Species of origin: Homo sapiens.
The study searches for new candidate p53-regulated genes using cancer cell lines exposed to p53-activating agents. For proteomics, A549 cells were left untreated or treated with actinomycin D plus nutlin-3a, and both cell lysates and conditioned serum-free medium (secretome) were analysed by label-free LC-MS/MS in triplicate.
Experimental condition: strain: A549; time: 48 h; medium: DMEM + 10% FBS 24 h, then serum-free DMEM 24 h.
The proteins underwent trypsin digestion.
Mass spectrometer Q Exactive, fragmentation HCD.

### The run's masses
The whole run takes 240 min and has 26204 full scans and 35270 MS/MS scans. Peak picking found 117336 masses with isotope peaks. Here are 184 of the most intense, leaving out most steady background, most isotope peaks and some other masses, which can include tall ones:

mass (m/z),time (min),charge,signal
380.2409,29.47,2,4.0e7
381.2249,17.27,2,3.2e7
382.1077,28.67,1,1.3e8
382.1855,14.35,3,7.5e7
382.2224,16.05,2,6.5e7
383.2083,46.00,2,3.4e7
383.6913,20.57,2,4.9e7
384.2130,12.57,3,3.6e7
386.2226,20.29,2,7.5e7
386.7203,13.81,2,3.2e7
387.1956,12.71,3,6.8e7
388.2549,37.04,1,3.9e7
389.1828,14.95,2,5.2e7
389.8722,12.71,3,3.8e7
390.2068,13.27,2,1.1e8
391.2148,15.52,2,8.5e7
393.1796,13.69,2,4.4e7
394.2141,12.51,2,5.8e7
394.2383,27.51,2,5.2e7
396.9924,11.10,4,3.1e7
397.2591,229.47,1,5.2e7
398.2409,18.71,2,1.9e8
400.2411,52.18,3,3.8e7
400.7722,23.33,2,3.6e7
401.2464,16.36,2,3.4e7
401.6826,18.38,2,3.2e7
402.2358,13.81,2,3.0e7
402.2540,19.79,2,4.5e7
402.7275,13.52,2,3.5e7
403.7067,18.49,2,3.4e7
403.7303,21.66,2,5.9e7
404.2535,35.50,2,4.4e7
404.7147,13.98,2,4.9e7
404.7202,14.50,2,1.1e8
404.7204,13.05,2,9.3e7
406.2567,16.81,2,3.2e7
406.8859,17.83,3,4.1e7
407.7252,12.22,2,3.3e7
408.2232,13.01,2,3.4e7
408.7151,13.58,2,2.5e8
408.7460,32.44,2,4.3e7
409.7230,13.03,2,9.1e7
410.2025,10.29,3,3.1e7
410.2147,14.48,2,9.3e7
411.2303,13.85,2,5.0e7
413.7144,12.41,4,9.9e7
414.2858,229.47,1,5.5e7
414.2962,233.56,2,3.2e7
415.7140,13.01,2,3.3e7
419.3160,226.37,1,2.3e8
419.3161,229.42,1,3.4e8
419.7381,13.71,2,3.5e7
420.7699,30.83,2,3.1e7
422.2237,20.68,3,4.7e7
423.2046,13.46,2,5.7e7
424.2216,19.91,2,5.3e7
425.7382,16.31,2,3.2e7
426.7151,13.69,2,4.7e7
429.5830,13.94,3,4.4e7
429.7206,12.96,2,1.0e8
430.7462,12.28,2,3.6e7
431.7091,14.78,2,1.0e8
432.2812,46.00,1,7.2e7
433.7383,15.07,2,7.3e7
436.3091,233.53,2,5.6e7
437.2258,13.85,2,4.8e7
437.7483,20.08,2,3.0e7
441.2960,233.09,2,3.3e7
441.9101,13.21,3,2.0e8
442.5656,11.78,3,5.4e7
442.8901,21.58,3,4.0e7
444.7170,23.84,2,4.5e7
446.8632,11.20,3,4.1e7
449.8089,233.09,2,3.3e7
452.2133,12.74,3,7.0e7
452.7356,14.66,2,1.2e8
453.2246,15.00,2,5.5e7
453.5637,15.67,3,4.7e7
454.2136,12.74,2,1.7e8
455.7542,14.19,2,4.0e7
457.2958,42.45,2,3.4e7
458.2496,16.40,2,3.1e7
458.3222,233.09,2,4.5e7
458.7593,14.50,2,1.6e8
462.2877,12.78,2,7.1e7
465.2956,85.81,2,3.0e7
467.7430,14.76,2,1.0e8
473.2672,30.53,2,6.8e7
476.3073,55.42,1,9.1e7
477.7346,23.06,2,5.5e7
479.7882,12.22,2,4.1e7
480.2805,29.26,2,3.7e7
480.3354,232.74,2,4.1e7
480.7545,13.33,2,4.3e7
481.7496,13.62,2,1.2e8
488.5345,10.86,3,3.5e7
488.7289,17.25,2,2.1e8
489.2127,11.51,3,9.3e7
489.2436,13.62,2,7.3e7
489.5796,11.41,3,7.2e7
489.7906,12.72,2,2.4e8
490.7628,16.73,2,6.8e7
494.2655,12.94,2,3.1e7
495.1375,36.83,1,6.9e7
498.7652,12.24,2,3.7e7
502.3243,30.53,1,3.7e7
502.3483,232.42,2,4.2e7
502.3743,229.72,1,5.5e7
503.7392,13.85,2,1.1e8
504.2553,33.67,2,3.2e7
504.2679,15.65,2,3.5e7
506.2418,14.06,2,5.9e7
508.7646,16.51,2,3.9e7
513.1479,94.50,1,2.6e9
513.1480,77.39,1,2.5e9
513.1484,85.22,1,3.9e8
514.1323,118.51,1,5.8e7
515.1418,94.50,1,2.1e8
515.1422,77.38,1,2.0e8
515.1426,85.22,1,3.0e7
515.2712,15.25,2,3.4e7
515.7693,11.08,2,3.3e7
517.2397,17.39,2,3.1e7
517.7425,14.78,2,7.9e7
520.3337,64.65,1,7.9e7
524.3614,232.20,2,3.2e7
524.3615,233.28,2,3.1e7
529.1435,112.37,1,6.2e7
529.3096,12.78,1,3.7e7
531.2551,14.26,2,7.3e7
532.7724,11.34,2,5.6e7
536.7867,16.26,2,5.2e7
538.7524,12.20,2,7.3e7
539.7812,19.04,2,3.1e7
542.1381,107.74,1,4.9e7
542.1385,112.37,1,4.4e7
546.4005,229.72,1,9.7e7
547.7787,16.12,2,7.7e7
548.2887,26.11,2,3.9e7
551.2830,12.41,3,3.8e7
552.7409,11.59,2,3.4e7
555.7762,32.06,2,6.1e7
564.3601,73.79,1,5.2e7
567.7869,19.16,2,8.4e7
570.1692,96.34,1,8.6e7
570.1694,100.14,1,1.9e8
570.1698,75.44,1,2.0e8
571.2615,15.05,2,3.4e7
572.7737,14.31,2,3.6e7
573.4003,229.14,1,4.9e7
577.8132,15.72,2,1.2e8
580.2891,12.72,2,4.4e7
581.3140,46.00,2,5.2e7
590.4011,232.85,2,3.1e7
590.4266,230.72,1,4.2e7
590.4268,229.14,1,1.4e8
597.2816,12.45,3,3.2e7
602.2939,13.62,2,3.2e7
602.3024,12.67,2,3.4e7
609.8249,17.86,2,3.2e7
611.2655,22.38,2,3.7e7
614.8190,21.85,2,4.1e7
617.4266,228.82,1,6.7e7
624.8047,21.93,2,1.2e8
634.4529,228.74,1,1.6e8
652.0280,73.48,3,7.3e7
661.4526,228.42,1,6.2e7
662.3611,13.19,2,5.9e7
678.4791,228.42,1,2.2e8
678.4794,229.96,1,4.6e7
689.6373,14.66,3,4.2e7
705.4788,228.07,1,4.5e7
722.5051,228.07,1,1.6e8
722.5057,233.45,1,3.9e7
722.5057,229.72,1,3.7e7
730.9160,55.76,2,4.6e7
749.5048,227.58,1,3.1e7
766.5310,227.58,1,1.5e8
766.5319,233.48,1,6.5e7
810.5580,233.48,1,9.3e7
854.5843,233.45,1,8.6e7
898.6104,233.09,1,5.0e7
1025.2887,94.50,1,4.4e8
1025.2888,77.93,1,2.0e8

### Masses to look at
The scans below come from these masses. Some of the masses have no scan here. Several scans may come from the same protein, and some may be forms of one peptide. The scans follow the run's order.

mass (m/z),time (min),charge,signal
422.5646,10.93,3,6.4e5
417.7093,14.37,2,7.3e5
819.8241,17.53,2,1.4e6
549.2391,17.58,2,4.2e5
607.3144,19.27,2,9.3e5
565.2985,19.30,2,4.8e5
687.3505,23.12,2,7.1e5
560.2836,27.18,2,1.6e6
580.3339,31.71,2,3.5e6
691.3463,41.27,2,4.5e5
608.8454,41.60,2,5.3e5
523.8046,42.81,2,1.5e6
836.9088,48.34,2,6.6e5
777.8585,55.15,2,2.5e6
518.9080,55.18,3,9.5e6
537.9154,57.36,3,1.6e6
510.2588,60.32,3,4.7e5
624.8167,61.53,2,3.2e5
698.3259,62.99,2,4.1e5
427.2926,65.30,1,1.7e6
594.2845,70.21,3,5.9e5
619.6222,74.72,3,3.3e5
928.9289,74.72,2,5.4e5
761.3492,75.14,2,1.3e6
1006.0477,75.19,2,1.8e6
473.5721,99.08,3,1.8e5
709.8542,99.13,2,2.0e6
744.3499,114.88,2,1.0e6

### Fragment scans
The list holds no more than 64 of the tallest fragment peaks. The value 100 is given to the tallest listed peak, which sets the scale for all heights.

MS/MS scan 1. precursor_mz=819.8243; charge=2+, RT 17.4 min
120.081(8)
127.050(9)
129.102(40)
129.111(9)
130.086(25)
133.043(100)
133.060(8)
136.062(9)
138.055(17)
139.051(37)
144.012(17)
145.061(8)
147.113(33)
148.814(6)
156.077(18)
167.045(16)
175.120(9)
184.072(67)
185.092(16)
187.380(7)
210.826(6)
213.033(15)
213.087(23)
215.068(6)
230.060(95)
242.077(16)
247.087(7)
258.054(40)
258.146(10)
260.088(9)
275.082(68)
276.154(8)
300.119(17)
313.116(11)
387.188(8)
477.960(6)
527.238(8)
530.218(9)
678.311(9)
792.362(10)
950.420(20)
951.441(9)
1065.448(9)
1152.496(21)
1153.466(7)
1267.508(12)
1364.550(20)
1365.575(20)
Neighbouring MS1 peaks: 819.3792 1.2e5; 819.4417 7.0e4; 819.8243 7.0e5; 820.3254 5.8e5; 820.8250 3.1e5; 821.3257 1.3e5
Putative peptide: C[Carbamidomethyl]NPDSN[Deamidated]SANC[Carbamidomethyl]LEEK
Match confidence: confident
From: Serglycin (SRGN, P10124)
Identified fragments: [(133.043, "a1"), (275.082, "b2"), (129.102, "y1-H2O"), (258.054, "b2-NH3"), (147.113, "y1"), (130.086, "y1-NH3"), (213.087, "int(PD)"), (1152.496, "y10"), (1364.550, "y12"), (950.420, "y8"), (300.119, "int(PDS)"), (185.092, "int(PD-CO)"), (1267.508, "y11"), (792.362, "y6"), (258.146, "y2-H2O"), (678.311, "y5"), (1065.448, "y9"), (387.188, "y3-H2O"), (276.154, "y2"), (247.087, "a2")]

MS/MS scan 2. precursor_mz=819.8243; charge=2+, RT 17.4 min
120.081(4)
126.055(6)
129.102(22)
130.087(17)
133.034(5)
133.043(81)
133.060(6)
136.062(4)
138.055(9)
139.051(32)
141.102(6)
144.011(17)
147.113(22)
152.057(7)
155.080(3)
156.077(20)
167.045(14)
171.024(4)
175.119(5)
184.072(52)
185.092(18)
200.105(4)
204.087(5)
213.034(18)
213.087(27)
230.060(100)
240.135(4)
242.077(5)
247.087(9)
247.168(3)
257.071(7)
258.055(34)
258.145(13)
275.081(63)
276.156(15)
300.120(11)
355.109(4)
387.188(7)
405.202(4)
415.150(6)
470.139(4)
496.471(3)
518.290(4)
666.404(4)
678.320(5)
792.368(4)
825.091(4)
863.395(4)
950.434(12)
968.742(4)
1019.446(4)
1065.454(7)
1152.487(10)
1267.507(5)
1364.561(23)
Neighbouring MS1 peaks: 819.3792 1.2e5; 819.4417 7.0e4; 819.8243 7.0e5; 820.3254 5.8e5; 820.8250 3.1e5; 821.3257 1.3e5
Same precursor as scan 1 and at about the same time. Recurring here: that scan's y2, y5, y6, y8, y9, y10, y11 and y12.
Putative peptide: C[Carbamidomethyl]NPDSN[Deamidated]SANC[Carbamidomethyl]LEEK
Match confidence: confident
From: Serglycin (SRGN, P10124)
Identified fragments: [(133.043, "a1"), (275.081, "b2"), (258.055, "b2-NH3"), (213.087, "int(PD)"), (1364.561, "y12"), (129.102, "y1-H2O"), (147.113, "y1"), (185.092, "int(PD-CO)"), (130.087, "y1-NH3"), (276.156, "y2"), (258.145, "y2-H2O"), (950.434, "y8"), (300.120, "int(PDS)"), (1152.487, "y10"), (247.087, "a2"), (1065.454, "y9"), (257.071, "b2-H2O"), (387.188, "y3-H2O"), (415.150, "int(PDSN[Deamidated])"), (1267.507, "y11"), (678.320, "y5"), (470.139, "b4-NH3"), (355.109, "b3-NH3"), (792.368, "y6"), (863.395, "y7"), (405.202, "y3"), (518.290, "y4")]

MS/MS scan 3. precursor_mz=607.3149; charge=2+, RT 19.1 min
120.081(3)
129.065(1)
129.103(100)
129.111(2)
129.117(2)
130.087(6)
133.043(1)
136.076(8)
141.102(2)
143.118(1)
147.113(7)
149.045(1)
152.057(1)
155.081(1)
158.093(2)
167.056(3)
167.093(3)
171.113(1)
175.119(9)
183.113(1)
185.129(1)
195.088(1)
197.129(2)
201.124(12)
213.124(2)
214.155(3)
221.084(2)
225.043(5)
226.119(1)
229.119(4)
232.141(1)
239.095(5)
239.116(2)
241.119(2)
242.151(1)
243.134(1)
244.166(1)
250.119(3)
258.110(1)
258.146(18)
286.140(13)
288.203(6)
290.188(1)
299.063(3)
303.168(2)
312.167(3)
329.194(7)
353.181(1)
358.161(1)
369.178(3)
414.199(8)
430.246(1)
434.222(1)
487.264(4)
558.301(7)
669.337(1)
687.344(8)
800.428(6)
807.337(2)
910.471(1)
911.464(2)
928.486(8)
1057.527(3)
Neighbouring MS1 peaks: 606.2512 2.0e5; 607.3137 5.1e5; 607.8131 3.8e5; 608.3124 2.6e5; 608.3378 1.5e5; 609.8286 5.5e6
Putative peptide: [Carbamidomethyl]-VEQIEAGTPGR
Match confidence: fairly confident
From: Thioredoxin reductase 1, cytoplasmic (TXNRD1, Q16881)
Identified fragments: [(129.103, "a1"), (258.146, "a2"), (286.140, "b2"), (175.119, "y1"), (687.344, "y7"), (414.199, "b3"), (928.486, "y9"), (329.194, "y3"), (558.301, "y6"), (800.428, "y8"), (487.264, "y5"), (312.167, "y3-NH3"), (214.155, "int(QI-CO)"), (1057.527, "y10"), (158.093, "y1-NH3"), (911.464, "y9-NH3"), (258.110, "int(EQ)"), (129.065, "int(AG)"), (669.337, "y7-H2O"), (242.151, "int(QI)"), (243.134, "int(IE)"), (155.081, "int(PG)"), (232.141, "y2"), (910.471, "y9-H2O"), (430.246, "y4")]

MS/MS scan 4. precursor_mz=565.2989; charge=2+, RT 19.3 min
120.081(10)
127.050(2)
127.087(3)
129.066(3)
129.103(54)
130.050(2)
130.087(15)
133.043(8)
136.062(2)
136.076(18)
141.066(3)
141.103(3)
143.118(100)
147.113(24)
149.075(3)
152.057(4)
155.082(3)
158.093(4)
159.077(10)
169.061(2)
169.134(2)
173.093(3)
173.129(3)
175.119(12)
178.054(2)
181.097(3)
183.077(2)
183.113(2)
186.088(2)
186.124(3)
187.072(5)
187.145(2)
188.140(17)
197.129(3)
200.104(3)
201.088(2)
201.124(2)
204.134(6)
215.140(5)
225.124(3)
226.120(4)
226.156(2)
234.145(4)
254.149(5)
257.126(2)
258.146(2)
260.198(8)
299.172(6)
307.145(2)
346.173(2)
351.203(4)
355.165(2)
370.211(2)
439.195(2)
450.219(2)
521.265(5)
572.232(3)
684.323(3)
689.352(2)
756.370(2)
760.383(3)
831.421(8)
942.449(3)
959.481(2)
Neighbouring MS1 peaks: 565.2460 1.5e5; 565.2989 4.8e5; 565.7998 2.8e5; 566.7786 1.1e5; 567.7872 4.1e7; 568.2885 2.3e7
Putative peptide: [Carbamidomethyl]-LQAANAEDIK
Match confidence: fairly confident
From: Nucleobindin-1 (NUCB1, Q02818)
Identified fragments: [(143.118, "a1"), (129.103, "y1-H2O"), (147.113, "y1"), (130.087, "y1-NH3"), (831.421, "y8"), (260.198, "y2"), (299.172, "b2"), (158.093, "int(AN-CO)"), (760.383, "y7"), (200.104, "int(QA)"), (942.449, "y9-NH3"), (173.093, "int(AE-CO)"), (186.088, "int(AN)"), (183.077, "int(AE-H2O)"), (689.352, "y6"), (370.211, "b3"), (257.126, "int(AAN)"), (959.481, "y9"), (201.088, "int(AE)")]

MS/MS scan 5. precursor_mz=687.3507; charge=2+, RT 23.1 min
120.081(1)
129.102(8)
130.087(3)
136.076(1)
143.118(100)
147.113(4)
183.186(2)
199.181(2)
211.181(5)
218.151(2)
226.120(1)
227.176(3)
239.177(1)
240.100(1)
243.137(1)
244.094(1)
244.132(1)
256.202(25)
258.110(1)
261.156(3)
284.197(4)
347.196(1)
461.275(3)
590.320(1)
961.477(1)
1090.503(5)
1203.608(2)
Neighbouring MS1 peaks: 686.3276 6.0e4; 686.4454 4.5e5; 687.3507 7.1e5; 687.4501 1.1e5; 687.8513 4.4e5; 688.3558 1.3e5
Putative peptide: [Carbamidomethyl]-IIEDQQESLNK
Match confidence: fairly confident
From: Lupus La protein (SSB, P05455)
Identified fragments: [(143.118, "a1"), (256.202, "a2"), (129.102, "y1-H2O"), (1090.503, "y9"), (284.197, "b2"), (147.113, "y1"), (461.275, "y4"), (130.087, "y1-NH3"), (261.156, "y2"), (1203.608, "y10"), (961.477, "y8"), (244.132, "y2-NH3"), (244.094, "int(DQ)"), (590.320, "y5"), (243.137, "int(IE)"), (240.100, "int(QE-H2O)"), (258.110, "int(QE)")]

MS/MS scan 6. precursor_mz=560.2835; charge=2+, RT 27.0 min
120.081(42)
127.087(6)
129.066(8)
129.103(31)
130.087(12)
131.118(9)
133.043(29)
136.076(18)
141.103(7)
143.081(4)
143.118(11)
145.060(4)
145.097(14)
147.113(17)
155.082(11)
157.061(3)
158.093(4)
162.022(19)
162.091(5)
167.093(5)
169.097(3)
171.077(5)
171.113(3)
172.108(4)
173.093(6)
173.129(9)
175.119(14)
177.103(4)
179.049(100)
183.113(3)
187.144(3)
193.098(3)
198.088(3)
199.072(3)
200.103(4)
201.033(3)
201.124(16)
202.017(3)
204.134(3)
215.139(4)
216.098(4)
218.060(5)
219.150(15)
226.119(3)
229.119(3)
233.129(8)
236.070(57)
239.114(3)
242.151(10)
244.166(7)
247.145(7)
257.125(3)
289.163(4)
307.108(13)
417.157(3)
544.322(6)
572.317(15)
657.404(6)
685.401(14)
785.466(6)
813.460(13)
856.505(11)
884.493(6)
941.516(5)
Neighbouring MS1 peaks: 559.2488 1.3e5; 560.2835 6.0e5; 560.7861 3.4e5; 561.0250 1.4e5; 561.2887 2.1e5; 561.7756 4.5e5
Putative peptide: RSGASILQAGC[Carbamidomethyl]
Match confidence: confident
From: Thioredoxin reductase 1, cytoplasmic (TXNRD1, Q16881)
Identified fragments: [(179.049, "y1"), (236.070, "y2"), (133.043, "imm C(cam)"), (572.317, "b6"), (685.401, "b7"), (307.108, "y3"), (813.460, "b8"), (856.505, "a9"), (544.322, "a6"), (785.466, "a8"), (884.493, "b9"), (657.404, "a7"), (941.516, "b10"), (218.060, "y2-H2O"), (216.098, "int(SGA)"), (417.157, "y4-H2O"), (198.088, "int(SGA-H2O)"), (257.125, "int(QAG)")]

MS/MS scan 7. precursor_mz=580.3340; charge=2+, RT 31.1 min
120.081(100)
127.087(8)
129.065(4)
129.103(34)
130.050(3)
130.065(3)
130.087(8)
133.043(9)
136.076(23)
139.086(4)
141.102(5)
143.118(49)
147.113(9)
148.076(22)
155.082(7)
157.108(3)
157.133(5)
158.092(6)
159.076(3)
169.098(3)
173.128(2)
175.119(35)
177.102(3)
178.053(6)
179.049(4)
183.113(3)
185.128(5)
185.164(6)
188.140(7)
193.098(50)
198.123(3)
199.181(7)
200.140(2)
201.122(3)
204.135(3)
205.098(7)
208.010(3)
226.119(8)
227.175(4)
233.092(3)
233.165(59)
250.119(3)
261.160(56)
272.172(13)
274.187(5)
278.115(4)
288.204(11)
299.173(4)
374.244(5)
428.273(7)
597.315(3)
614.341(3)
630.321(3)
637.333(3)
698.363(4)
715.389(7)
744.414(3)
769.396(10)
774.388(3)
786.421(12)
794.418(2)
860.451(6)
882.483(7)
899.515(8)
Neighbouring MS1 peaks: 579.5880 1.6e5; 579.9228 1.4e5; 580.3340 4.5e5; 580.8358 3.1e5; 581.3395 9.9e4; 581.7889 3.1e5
Putative peptide: FLIATGERPR
Match confidence: confident
From: Thioredoxin reductase 1, cytoplasmic (TXNRD1, Q16881)
Identified fragments: [(120.081, "imm F"), (233.165, "a2"), (261.160, "b2"), (175.119, "y1"), (272.172, "y2"), (786.421, "y7"), (769.396, "y7-NH3"), (899.515, "y8"), (882.483, "y8-NH3"), (199.181, "int(LI-CO)"), (715.389, "y6"), (428.273, "y3"), (158.092, "y1-NH3"), (185.128, "int(IA)"), (374.244, "b3"), (157.133, "int(IA-CO)"), (698.363, "y6-NH3"), (227.175, "int(LI)"), (614.341, "y5"), (157.108, "y1-H2O"), (159.076, "int(TG)"), (597.315, "y5-NH3")]

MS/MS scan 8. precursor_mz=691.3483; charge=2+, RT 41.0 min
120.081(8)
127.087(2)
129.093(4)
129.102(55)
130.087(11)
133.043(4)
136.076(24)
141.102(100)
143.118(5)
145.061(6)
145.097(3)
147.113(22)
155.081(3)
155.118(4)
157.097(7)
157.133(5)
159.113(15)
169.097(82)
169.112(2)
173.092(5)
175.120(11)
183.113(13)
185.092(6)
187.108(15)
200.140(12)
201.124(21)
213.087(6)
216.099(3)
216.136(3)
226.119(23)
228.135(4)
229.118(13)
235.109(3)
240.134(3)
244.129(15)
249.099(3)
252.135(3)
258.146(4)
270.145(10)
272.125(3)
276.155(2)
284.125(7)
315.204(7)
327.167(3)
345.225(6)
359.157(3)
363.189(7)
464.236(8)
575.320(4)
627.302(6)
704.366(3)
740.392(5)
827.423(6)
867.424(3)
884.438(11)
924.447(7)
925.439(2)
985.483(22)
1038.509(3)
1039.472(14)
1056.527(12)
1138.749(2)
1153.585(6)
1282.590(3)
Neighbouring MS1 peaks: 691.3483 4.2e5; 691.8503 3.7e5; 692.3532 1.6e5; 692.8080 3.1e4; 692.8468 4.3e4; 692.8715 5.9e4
Putative peptide: LDPATGSLYTSEK
Match confidence: confident
From: Protocadherin Fat 1 (FAT1, Q14517)
Identified fragments: [(129.102, "y1-H2O"), (136.076, "imm Y"), (147.113, "y1"), (985.483, "y9"), (201.124, "a2"), (229.118, "b2"), (1056.527, "y10"), (130.087, "y1-NH3"), (884.438, "y8"), (270.145, "int(PAT)"), (464.236, "y4"), (363.189, "y3"), (284.125, "int(DPA)"), (827.423, "y7"), (1153.585, "y11"), (627.302, "y5"), (740.392, "y6"), (258.146, "y2-H2O"), (867.424, "y8-NH3"), (252.135, "int(PAT-H2O)"), (1038.509, "y10-H2O"), (327.167, "int(PATG)"), (276.155, "y2")]

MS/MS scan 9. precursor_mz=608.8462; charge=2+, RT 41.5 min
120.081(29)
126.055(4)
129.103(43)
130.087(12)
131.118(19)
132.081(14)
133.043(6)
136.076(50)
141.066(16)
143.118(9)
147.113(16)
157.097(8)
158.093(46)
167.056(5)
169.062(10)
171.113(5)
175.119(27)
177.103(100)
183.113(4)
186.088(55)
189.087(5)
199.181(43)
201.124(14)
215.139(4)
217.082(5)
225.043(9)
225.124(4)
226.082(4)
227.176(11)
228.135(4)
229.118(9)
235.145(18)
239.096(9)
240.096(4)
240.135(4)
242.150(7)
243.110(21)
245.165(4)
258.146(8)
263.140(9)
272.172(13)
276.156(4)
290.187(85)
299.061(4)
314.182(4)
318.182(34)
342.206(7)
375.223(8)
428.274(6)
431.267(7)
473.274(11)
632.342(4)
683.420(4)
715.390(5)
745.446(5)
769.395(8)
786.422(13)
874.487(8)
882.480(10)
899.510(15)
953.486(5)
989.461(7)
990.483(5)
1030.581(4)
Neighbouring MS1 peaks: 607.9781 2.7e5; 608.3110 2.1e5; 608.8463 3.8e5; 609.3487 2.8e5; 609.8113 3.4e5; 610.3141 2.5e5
Relative to scan 7, the neutral mass is about 57.02 Da heavier. The peaks in common include scan 7's y1, y2, y3, y6, y7 and y8. Moved by the same mass: that scan's b2 to 318.182, b3 to 431.267.
Putative peptide: [Carbamidomethyl]-FLIATGERPR
Match confidence: tentative
From: Thioredoxin reductase 1, cytoplasmic (TXNRD1, Q16881), if the peptide is right
Identified fragments: [(177.103, "a1"), (290.187, "a2"), (158.093, "y1-NH3"), (199.181, "int(LI-CO)"), (318.182, "b2"), (120.081, "imm F"), (175.119, "y1"), (899.510, "y8"), (786.422, "y7"), (272.172, "y2"), (227.176, "int(LI)"), (882.480, "y8-NH3"), (769.395, "y7-NH3"), (431.267, "b3"), (428.274, "y3"), (715.390, "y6")]

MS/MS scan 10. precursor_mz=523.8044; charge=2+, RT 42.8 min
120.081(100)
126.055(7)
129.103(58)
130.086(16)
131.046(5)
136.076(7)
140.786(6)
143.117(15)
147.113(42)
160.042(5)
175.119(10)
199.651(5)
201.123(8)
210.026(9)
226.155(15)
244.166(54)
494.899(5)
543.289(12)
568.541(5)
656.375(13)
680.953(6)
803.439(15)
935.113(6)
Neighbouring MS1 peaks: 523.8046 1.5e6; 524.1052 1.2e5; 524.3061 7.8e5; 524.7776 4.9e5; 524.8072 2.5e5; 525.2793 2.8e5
Putative peptide: [Carbamidomethyl]-LRTDLFPK
Match confidence: leaning
From: Serglycin (SRGN, P10124), if the peptide is right
Identified fragments: [(120.081, "imm F"), (129.103, "y1-H2O"), (244.166, "y2"), (147.113, "y1"), (130.086, "y1-NH3"), (143.117, "a1"), (803.439, "b6"), (226.155, "y2-H2O"), (656.375, "b5"), (543.289, "b4")]

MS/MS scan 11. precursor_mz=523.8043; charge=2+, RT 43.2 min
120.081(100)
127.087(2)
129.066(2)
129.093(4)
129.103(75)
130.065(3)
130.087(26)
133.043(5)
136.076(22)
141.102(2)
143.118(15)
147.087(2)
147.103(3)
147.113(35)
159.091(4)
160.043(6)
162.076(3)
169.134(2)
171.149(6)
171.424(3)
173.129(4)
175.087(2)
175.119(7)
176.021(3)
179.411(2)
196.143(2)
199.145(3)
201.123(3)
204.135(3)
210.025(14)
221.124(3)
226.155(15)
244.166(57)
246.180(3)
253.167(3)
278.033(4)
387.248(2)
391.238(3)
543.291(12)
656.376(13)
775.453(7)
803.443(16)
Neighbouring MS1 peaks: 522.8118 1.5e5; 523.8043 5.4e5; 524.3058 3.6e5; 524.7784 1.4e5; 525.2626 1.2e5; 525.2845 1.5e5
Putative peptide: [Carbamidomethyl]-LRTDLFPK
Match confidence: doubtful
Runners-up: LRTD[Carbamidomethyl]LFPK, doubtful
From: Serglycin (SRGN, P10124), if the peptide is right
Identified fragments (best match): [(120.081, "imm F"), (129.103, "y1-H2O"), (244.166, "y2"), (147.113, "y1"), (130.087, "y1-NH3"), (803.443, "b6"), (226.155, "y2-H2O"), (143.118, "a1"), (656.376, "b5"), (543.291, "b4"), (775.453, "a6"), (391.238, "y3")]

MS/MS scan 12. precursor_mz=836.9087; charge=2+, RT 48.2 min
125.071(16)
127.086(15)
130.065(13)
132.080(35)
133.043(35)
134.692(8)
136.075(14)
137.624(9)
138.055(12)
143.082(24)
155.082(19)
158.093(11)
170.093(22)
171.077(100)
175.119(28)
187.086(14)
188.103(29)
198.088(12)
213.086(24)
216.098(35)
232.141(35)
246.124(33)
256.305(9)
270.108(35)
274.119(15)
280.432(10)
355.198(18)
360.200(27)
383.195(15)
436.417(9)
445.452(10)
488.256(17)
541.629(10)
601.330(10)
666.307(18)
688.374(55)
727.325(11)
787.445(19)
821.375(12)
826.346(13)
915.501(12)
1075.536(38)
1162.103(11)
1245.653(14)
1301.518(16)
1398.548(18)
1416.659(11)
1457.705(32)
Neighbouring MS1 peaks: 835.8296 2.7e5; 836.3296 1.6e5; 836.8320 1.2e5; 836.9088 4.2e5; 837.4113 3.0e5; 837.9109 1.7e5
Putative peptide: no confident match

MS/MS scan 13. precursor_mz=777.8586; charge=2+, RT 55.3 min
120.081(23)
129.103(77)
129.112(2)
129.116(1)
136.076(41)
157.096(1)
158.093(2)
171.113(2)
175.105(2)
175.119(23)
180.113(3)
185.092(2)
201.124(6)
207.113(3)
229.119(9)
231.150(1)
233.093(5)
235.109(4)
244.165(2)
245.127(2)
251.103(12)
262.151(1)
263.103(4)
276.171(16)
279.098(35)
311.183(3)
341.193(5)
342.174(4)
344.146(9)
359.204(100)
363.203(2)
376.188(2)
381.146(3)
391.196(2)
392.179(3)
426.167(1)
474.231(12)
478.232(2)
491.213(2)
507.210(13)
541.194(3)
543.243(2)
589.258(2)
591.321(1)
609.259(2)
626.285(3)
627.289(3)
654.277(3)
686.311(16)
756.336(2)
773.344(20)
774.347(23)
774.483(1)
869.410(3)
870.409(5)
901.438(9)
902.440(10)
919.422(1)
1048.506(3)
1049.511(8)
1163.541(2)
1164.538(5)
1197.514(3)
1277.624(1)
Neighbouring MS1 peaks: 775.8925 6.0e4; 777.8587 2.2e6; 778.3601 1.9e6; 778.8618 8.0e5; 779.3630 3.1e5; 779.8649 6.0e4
Putative peptide: YDLDFKSPDDPSR
Match confidence: confident
From: Alpha-enolase (ENO1, P06733)
Identified fragments: [(359.204, "y3"), (136.076, "imm Y"), (279.098, "b2"), (175.119, "y1"), (120.081, "imm F"), (773.344, "y7"), (686.311, "y6"), (276.171, "int(FK)"), (507.210, "b4"), (474.231, "y4"), (251.103, "a2"), (902.440, "y8 13C"), (229.119, "int(DL)"), (344.146, "int(DLD)"), (901.438, "y8"), (201.124, "int(DL-CO)"), (341.193, "y3-H2O"), (342.174, "y3-NH3"), (263.103, "int(DF)"), (235.109, "int(DF-CO)"), (392.179, "b3"), (654.277, "b5"), (1048.506, "y9"), (869.410, "b7"), (626.285, "a5"), (491.213, "int(DLDF)"), (158.093, "y1-NH3"), (245.127, "y2-NH3"), (363.203, "int(FKS)"), (185.092, "int(SP)"), (376.188, "int(LDF)"), (391.196, "int(DFK)"), (478.232, "int(DFKS)"), (1163.541, "y10"), (589.258, "y5"), (157.096, "int(SP-CO)"), (262.151, "y2")]

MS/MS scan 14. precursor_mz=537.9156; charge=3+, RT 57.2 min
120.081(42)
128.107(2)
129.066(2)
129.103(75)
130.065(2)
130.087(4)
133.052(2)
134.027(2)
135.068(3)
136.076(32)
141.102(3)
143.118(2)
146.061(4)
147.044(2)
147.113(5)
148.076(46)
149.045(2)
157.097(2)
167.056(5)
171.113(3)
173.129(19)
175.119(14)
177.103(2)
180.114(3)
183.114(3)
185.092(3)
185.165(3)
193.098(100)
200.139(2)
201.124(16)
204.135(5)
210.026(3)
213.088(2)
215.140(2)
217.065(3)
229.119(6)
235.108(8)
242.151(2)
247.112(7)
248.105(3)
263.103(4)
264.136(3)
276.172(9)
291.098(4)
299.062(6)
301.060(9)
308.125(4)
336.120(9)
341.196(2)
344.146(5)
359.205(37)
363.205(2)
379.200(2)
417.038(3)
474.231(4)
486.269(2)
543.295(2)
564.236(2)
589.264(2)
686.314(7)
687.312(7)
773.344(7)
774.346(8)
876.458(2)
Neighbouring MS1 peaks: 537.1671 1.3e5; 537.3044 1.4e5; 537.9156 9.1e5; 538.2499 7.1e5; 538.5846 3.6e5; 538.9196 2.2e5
Relative to scan 13, this peptide measures about 57.02 Da heavier. The peaks in common include that scan's y1, y3, y4, y5, y6 and y7. Moved by the same mass: that scan's b2 to 336.120, b4 to 564.236.
Putative peptide: [Carbamidomethyl]-YDLDFKSPDDPSR
Match confidence: leaning
Runners-up: YD[Carbamidomethyl]LDFKSPDDPSR, doubtful
From: Alpha-enolase (ENO1, P06733), if the peptide is right
Identified fragments (best match): [(193.098, "a1"), (120.081, "imm F"), (359.205, "y3"), (136.076, "imm Y"), (201.124, "int(DL-CO)"), (175.119, "y1"), (336.120, "b2"), (276.172, "int(FK)"), (235.108, "int(DF-CO)"), (773.344, "y7"), (686.314, "y6"), (229.119, "int(DL)"), (344.146, "int(DLD)"), (474.231, "y4"), (308.125, "a2"), (263.103, "int(DF)"), (185.092, "int(SP)"), (157.097, "int(SP-CO)"), (363.205, "int(FKS)"), (564.236, "b4"), (213.088, "int(PD)"), (589.264, "y5"), (341.196, "y3-H2O")]

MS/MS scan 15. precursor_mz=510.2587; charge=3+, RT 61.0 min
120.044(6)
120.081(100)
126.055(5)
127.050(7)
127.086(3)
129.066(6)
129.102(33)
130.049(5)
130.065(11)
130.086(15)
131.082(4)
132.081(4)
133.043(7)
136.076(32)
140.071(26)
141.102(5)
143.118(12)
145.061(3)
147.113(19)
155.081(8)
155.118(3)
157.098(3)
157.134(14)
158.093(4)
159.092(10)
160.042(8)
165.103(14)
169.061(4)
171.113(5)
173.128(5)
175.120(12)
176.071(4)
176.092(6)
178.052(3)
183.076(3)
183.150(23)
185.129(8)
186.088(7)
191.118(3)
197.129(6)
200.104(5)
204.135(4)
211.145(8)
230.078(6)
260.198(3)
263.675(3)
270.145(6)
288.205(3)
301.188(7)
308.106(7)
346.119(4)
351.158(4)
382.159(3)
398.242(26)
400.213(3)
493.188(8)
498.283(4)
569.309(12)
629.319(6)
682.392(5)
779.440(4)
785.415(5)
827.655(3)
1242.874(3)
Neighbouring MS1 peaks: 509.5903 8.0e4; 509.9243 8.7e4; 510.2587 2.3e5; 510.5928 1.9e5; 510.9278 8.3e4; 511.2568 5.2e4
Putative peptide: FC[Carbamidomethyl]GQLGSPLGNPPGK
Match confidence: confident
From: Complement C1r subcomponent (C1R, P00736)
Identified fragments: [(120.081, "imm F"), (129.102, "y1-H2O"), (398.242, "y4"), (147.113, "y1"), (130.086, "y1-NH3"), (569.309, "y6"), (493.188, "b4"), (133.043, "imm C(cam)"), (308.106, "b2"), (301.188, "y3"), (682.392, "y7"), (346.119, "int(C[Carbamidomethyl]GQ)"), (204.135, "y2"), (779.440, "y8")]

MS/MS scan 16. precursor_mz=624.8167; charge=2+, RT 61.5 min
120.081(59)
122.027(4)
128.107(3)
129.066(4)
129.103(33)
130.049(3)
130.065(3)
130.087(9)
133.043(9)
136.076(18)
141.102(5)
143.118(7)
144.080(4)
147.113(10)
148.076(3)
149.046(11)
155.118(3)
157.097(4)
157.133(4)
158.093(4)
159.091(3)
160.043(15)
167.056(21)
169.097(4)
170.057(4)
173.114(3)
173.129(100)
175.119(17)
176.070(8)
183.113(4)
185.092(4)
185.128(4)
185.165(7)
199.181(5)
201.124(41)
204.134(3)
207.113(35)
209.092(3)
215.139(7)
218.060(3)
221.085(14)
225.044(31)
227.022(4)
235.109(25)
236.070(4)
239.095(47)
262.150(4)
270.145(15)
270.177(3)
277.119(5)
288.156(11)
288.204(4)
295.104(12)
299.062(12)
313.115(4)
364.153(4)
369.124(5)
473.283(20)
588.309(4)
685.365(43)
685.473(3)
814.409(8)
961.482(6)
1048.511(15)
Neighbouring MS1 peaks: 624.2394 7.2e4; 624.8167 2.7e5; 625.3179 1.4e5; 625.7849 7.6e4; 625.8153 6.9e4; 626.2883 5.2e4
Putative peptide: SLSFEPDGQIR
Match confidence: confident
From: Discoidin, CUB and LCCL domain-containing protein 1 (DCBLD1, Q8N8Z6)
Identified fragments: [(173.129, "a2"), (120.081, "imm F"), (685.365, "y6"), (201.124, "b2"), (207.113, "int(SF-CO)"), (235.109, "int(SF)"), (473.283, "y4"), (175.119, "y1"), (270.145, "b3-H2O"), (1048.511, "y9"), (288.156, "b3"), (814.409, "y7"), (961.482, "y8"), (277.119, "int(FE)"), (158.093, "y1-NH3"), (364.153, "int(SFE)"), (288.204, "y2"), (588.309, "y5"), (183.113, "b2-H2O")]

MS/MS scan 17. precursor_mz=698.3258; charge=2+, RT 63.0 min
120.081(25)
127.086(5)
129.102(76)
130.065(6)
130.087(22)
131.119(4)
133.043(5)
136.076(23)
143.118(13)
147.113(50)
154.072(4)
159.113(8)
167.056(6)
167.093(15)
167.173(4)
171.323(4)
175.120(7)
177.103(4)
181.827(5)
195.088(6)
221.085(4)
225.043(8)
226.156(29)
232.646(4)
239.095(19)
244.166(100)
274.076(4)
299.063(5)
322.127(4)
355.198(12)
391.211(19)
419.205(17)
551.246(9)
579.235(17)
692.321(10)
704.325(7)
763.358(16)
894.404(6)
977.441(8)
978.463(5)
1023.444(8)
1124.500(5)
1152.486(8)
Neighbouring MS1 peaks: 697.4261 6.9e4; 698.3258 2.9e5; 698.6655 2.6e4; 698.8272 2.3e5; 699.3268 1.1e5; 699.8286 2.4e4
Putative peptide: [Gln->pyro-Glu]-QLGHC[Carbamidomethyl]LAMEEPK
Match confidence: confident
From: Adhesion G-protein coupled receptor G6 (ADGRG6, Q86SQ4)
Identified fragments: [(244.166, "y2"), (129.102, "y1-H2O"), (147.113, "y1"), (226.156, "y2-H2O"), (130.087, "y1-NH3"), (391.211, "a4"), (419.205, "b4"), (579.235, "b5"), (763.358, "b7"), (167.093, "int(GH-CO)"), (355.198, "y3-H2O"), (692.321, "b6"), (1152.486, "b10"), (977.441, "y8"), (1023.444, "b9"), (704.325, "y6"), (894.404, "b8"), (195.088, "int(GH)"), (133.043, "imm C(cam)")]

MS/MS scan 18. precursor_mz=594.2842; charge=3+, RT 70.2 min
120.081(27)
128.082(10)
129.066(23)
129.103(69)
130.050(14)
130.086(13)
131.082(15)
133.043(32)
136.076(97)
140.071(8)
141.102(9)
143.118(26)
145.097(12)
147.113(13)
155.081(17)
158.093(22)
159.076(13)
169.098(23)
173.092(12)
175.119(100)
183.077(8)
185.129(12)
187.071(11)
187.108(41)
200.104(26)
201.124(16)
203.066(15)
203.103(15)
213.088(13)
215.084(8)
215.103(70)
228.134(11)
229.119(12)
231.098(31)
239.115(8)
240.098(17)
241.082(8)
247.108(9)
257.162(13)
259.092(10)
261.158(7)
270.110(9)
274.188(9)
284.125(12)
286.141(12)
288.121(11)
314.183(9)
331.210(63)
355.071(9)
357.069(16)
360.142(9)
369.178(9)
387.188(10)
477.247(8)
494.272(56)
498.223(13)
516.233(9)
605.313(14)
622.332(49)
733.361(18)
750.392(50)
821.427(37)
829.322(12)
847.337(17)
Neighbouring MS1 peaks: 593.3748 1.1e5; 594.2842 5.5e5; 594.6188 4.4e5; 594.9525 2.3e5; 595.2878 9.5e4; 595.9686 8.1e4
Putative peptide: VDATEESDLAQQYGVR
Match confidence: confident
From: Protein disulfide-isomerase (P4HB, P07237)
Identified fragments: [(175.119, "y1"), (136.076, "imm Y"), (215.103, "b2"), (331.210, "y3"), (494.272, "y4"), (750.392, "y6"), (622.332, "y5"), (187.108, "a2"), (821.427, "y7"), (231.098, "int(TE)"), (200.104, "int(AQ)"), (158.093, "y1-NH3"), (733.361, "y6-NH3"), (155.081, "int(AT-H2O)"), (847.337, "b8"), (201.124, "int(DL-CO)"), (203.066, "int(SD)"), (203.103, "int(TE-CO)"), (213.088, "int(TE-H2O)"), (498.223, "b5-H2O"), (159.076, "int(DA-CO)"), (257.162, "y2-NH3"), (229.119, "int(DL)"), (173.092, "int(AT)"), (286.141, "b3"), (185.129, "int(LA)"), (829.322, "b8-H2O"), (145.097, "int(AT-CO)"), (187.071, "int(DA)"), (288.121, "int(DAT)"), (259.092, "int(EE)"), (387.188, "b4"), (516.233, "b5"), (369.178, "b4-H2O"), (360.142, "int(TEE)"), (314.183, "y3-NH3"), (270.110, "int(DAT-H2O)"), (274.188, "y2"), (241.082, "int(EE-H2O)"), (477.247, "y4-NH3")]

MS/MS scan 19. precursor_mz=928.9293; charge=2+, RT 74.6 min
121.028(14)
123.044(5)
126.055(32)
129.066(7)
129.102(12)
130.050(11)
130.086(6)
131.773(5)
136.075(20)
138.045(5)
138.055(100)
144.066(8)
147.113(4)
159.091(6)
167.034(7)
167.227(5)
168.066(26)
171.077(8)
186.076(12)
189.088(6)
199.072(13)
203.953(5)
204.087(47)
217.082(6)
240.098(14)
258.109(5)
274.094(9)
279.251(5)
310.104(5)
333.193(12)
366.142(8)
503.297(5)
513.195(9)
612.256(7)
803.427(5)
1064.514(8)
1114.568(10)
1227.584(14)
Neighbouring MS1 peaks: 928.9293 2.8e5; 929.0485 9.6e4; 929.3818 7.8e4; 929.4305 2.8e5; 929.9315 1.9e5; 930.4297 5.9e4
Putative peptide: ESEQGVYTC[Carbamidomethyl]TAQGIWK
Match confidence: fairly confident
From: Complement C1r subcomponent (C1R, P00736)
Identified fragments: [(136.075, "imm Y"), (1227.584, "y10"), (199.072, "b2-H2O"), (333.193, "y2"), (129.102, "y1-H2O"), (513.195, "b5-H2O"), (1064.514, "y9"), (612.256, "b6-H2O"), (159.091, "imm W"), (217.082, "b2"), (189.088, "a2"), (130.086, "y1-NH3"), (503.297, "y4"), (147.113, "y1")]

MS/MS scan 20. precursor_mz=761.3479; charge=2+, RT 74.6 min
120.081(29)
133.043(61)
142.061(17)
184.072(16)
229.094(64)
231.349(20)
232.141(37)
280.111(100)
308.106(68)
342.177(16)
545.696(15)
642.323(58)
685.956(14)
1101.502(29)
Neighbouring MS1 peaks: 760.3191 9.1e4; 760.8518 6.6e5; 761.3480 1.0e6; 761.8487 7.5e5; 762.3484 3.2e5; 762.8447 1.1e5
Putative peptide: C[Carbamidomethyl]FLGC[Carbamidomethyl]ELPPEGSR
Match confidence: fairly confident
From: Endothelial protein C receptor (PROCR, Q9UNN8)
Identified fragments: [(280.111, "a2"), (308.106, "b2"), (133.043, "a1"), (642.323, "y6"), (120.081, "imm F"), (1101.502, "y10")]

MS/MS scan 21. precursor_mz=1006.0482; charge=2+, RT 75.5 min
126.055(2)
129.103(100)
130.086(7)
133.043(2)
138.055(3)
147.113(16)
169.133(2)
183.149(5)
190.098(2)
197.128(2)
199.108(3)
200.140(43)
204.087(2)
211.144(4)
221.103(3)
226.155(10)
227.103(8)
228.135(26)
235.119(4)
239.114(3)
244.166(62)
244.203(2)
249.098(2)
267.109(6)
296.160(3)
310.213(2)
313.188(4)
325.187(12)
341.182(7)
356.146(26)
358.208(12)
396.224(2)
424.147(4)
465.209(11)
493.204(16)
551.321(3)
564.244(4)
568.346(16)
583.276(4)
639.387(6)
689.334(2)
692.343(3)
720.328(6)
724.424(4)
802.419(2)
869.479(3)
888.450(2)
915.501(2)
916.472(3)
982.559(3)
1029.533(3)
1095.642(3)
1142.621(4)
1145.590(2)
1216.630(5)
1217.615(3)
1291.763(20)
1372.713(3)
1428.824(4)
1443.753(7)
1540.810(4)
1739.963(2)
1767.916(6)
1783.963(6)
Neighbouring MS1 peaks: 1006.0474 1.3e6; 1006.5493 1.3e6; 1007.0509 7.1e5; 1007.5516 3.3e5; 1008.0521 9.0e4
Putative peptide: [Carbamidomethyl]-VAPEEHPVLLTEAPLNPK
Match confidence: leaning
From: Actin, cytoplasmic 1 (ACTB, P60709) (or a close relative), if the peptide is right
Identified fragments: [(129.103, "a1"), (244.166, "y2"), (200.140, "a2"), (356.146, "int(PEE)"), (228.135, "b2"), (1291.763, "y12"), (568.346, "y5"), (147.113, "y1"), (493.204, "int(PEEH)"), (325.187, "b3"), (358.208, "y3"), (226.155, "y2-H2O"), (227.103, "int(PE)"), (341.182, "y3-NH3"), (1443.753, "b13"), (130.086, "y1-NH3"), (1783.963, "y16"), (267.109, "int(EH)"), (720.328, "b6"), (639.387, "y6"), (1767.916, "b16"), (183.149, "int(PL-CO)"), (1540.810, "b14"), (211.144, "int(PL)"), (1142.621, "b10"), (583.276, "b5"), (235.119, "int(HP)"), (1428.824, "y13"), (1372.713, "b12"), (199.108, "int(PE-CO)"), (1095.642, "y10"), (982.559, "y9"), (239.114, "int(EH-CO)"), (869.479, "y8"), (1029.533, "b9"), (551.321, "y5-NH3"), (249.098, "int(EH-H2O)"), (310.213, "int(PVL)"), (396.224, "int(APLN)"), (169.133, "int(PV-CO)"), (197.128, "int(PV)")]

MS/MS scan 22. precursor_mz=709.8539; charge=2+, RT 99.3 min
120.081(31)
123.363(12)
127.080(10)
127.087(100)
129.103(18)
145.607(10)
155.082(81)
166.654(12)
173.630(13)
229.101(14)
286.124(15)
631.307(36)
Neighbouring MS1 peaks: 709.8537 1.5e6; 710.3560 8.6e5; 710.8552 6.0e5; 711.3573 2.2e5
Putative peptide: GPMFELLPGESNK
Match confidence: fairly confident
From: Serglycin (SRGN, P10124)
Identified fragments: [(127.087, "a2"), (155.082, "b2"), (631.307, "y6"), (120.081, "imm F"), (129.103, "y1-H2O"), (286.124, "b3"), (229.101, "int(PM)")]

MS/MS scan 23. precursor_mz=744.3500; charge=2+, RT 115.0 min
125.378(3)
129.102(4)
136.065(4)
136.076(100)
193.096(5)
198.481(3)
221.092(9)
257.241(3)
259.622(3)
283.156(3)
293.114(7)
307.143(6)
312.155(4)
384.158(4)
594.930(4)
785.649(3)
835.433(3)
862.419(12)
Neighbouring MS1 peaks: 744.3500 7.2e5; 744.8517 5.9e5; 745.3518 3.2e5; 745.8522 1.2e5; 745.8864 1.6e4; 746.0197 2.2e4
Putative peptide: YGYEIPVDMLC[Carbamidomethyl]K
Match confidence: fairly confident
From: Proteasome subunit alpha type-6 (PSMA6, P60900)
Identified fragments: [(136.076, "imm Y"), (862.419, "y7"), (221.092, "b2"), (293.114, "int(YE)"), (307.143, "y2"), (193.096, "a2"), (312.155, "int(PVD)"), (384.158, "b3"), (129.102, "y1-H2O")]

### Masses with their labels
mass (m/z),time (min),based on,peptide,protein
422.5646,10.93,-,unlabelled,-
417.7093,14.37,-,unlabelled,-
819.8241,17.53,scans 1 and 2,C[Carbamidomethyl]NPDSN[Deamidated]SANC[Carbamidomethyl]LEEK,SRGN
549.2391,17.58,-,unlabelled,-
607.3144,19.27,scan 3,[Carbamidomethyl]-VEQIEAGTPGR,TXNRD1
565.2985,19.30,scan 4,[Carbamidomethyl]-LQAANAEDIK,NUCB1
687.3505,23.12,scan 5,[Carbamidomethyl]-IIEDQQESLNK,SSB
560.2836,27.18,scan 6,RSGASILQAGC[Carbamidomethyl],TXNRD1
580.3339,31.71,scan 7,FLIATGERPR,TXNRD1
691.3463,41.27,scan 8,LDPATGSLYTSEK,FAT1
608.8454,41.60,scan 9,[Carbamidomethyl]-FLIATGERPR (uncertain),"TXNRD1, if the peptide is right"
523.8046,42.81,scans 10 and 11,[Carbamidomethyl]-LRTDLFPK (uncertain),"SRGN, if the peptide is right"
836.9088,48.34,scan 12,unlabelled,-
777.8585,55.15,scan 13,YDLDFKSPDDPSR,ENO1
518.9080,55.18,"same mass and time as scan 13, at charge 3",YDLDFKSPDDPSR,ENO1
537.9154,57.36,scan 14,[Carbamidomethyl]-YDLDFKSPDDPSR (uncertain),"ENO1, if the peptide is right"
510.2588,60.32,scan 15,FC[Carbamidomethyl]GQLGSPLGNPPGK,C1R
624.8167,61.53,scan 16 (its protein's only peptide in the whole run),SLSFEPDGQIR,DCBLD1 (rests on one peptide)
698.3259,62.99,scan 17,[Gln->pyro-Glu]-QLGHC[Carbamidomethyl]LAMEEPK,ADGRG6
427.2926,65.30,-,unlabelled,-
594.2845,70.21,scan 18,VDATEESDLAQQYGVR,P4HB
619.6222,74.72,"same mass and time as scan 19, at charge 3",ESEQGVYTC[Carbamidomethyl]TAQGIWK,C1R
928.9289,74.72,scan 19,ESEQGVYTC[Carbamidomethyl]TAQGIWK,C1R
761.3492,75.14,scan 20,C[Carbamidomethyl]FLGC[Carbamidomethyl]ELPPEGSR,PROCR
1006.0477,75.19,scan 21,[Carbamidomethyl]-VAPEEHPVLLTEAPLNPK (uncertain),"ACTB (or a close relative), if the peptide is right"
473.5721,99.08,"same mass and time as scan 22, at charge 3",GPMFELLPGESNK,SRGN
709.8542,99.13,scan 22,GPMFELLPGESNK,SRGN
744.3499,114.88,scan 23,YGYEIPVDMLC[Carbamidomethyl]K,PSMA6

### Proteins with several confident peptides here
- Scans 1, 2 and 22: 2 peptides of Serglycin (SRGN, P10124). These scans cover residues 40-66 of its 158 residues. Scans 10 and 11 may belong here too.
- Scans 3, 6 and 7: 3 peptides of Thioredoxin reductase 1, cytoplasmic (TXNRD1, Q16881). These scans cover residues 307-316, 406-416 and 637-647 of its 649 residues. Scan 9 may belong here too.
- Scans 15 and 19: 2 peptides of Complement C1r subcomponent (C1R, P00736). These scans cover residues 88-102 and 421-436 of its 705 residues.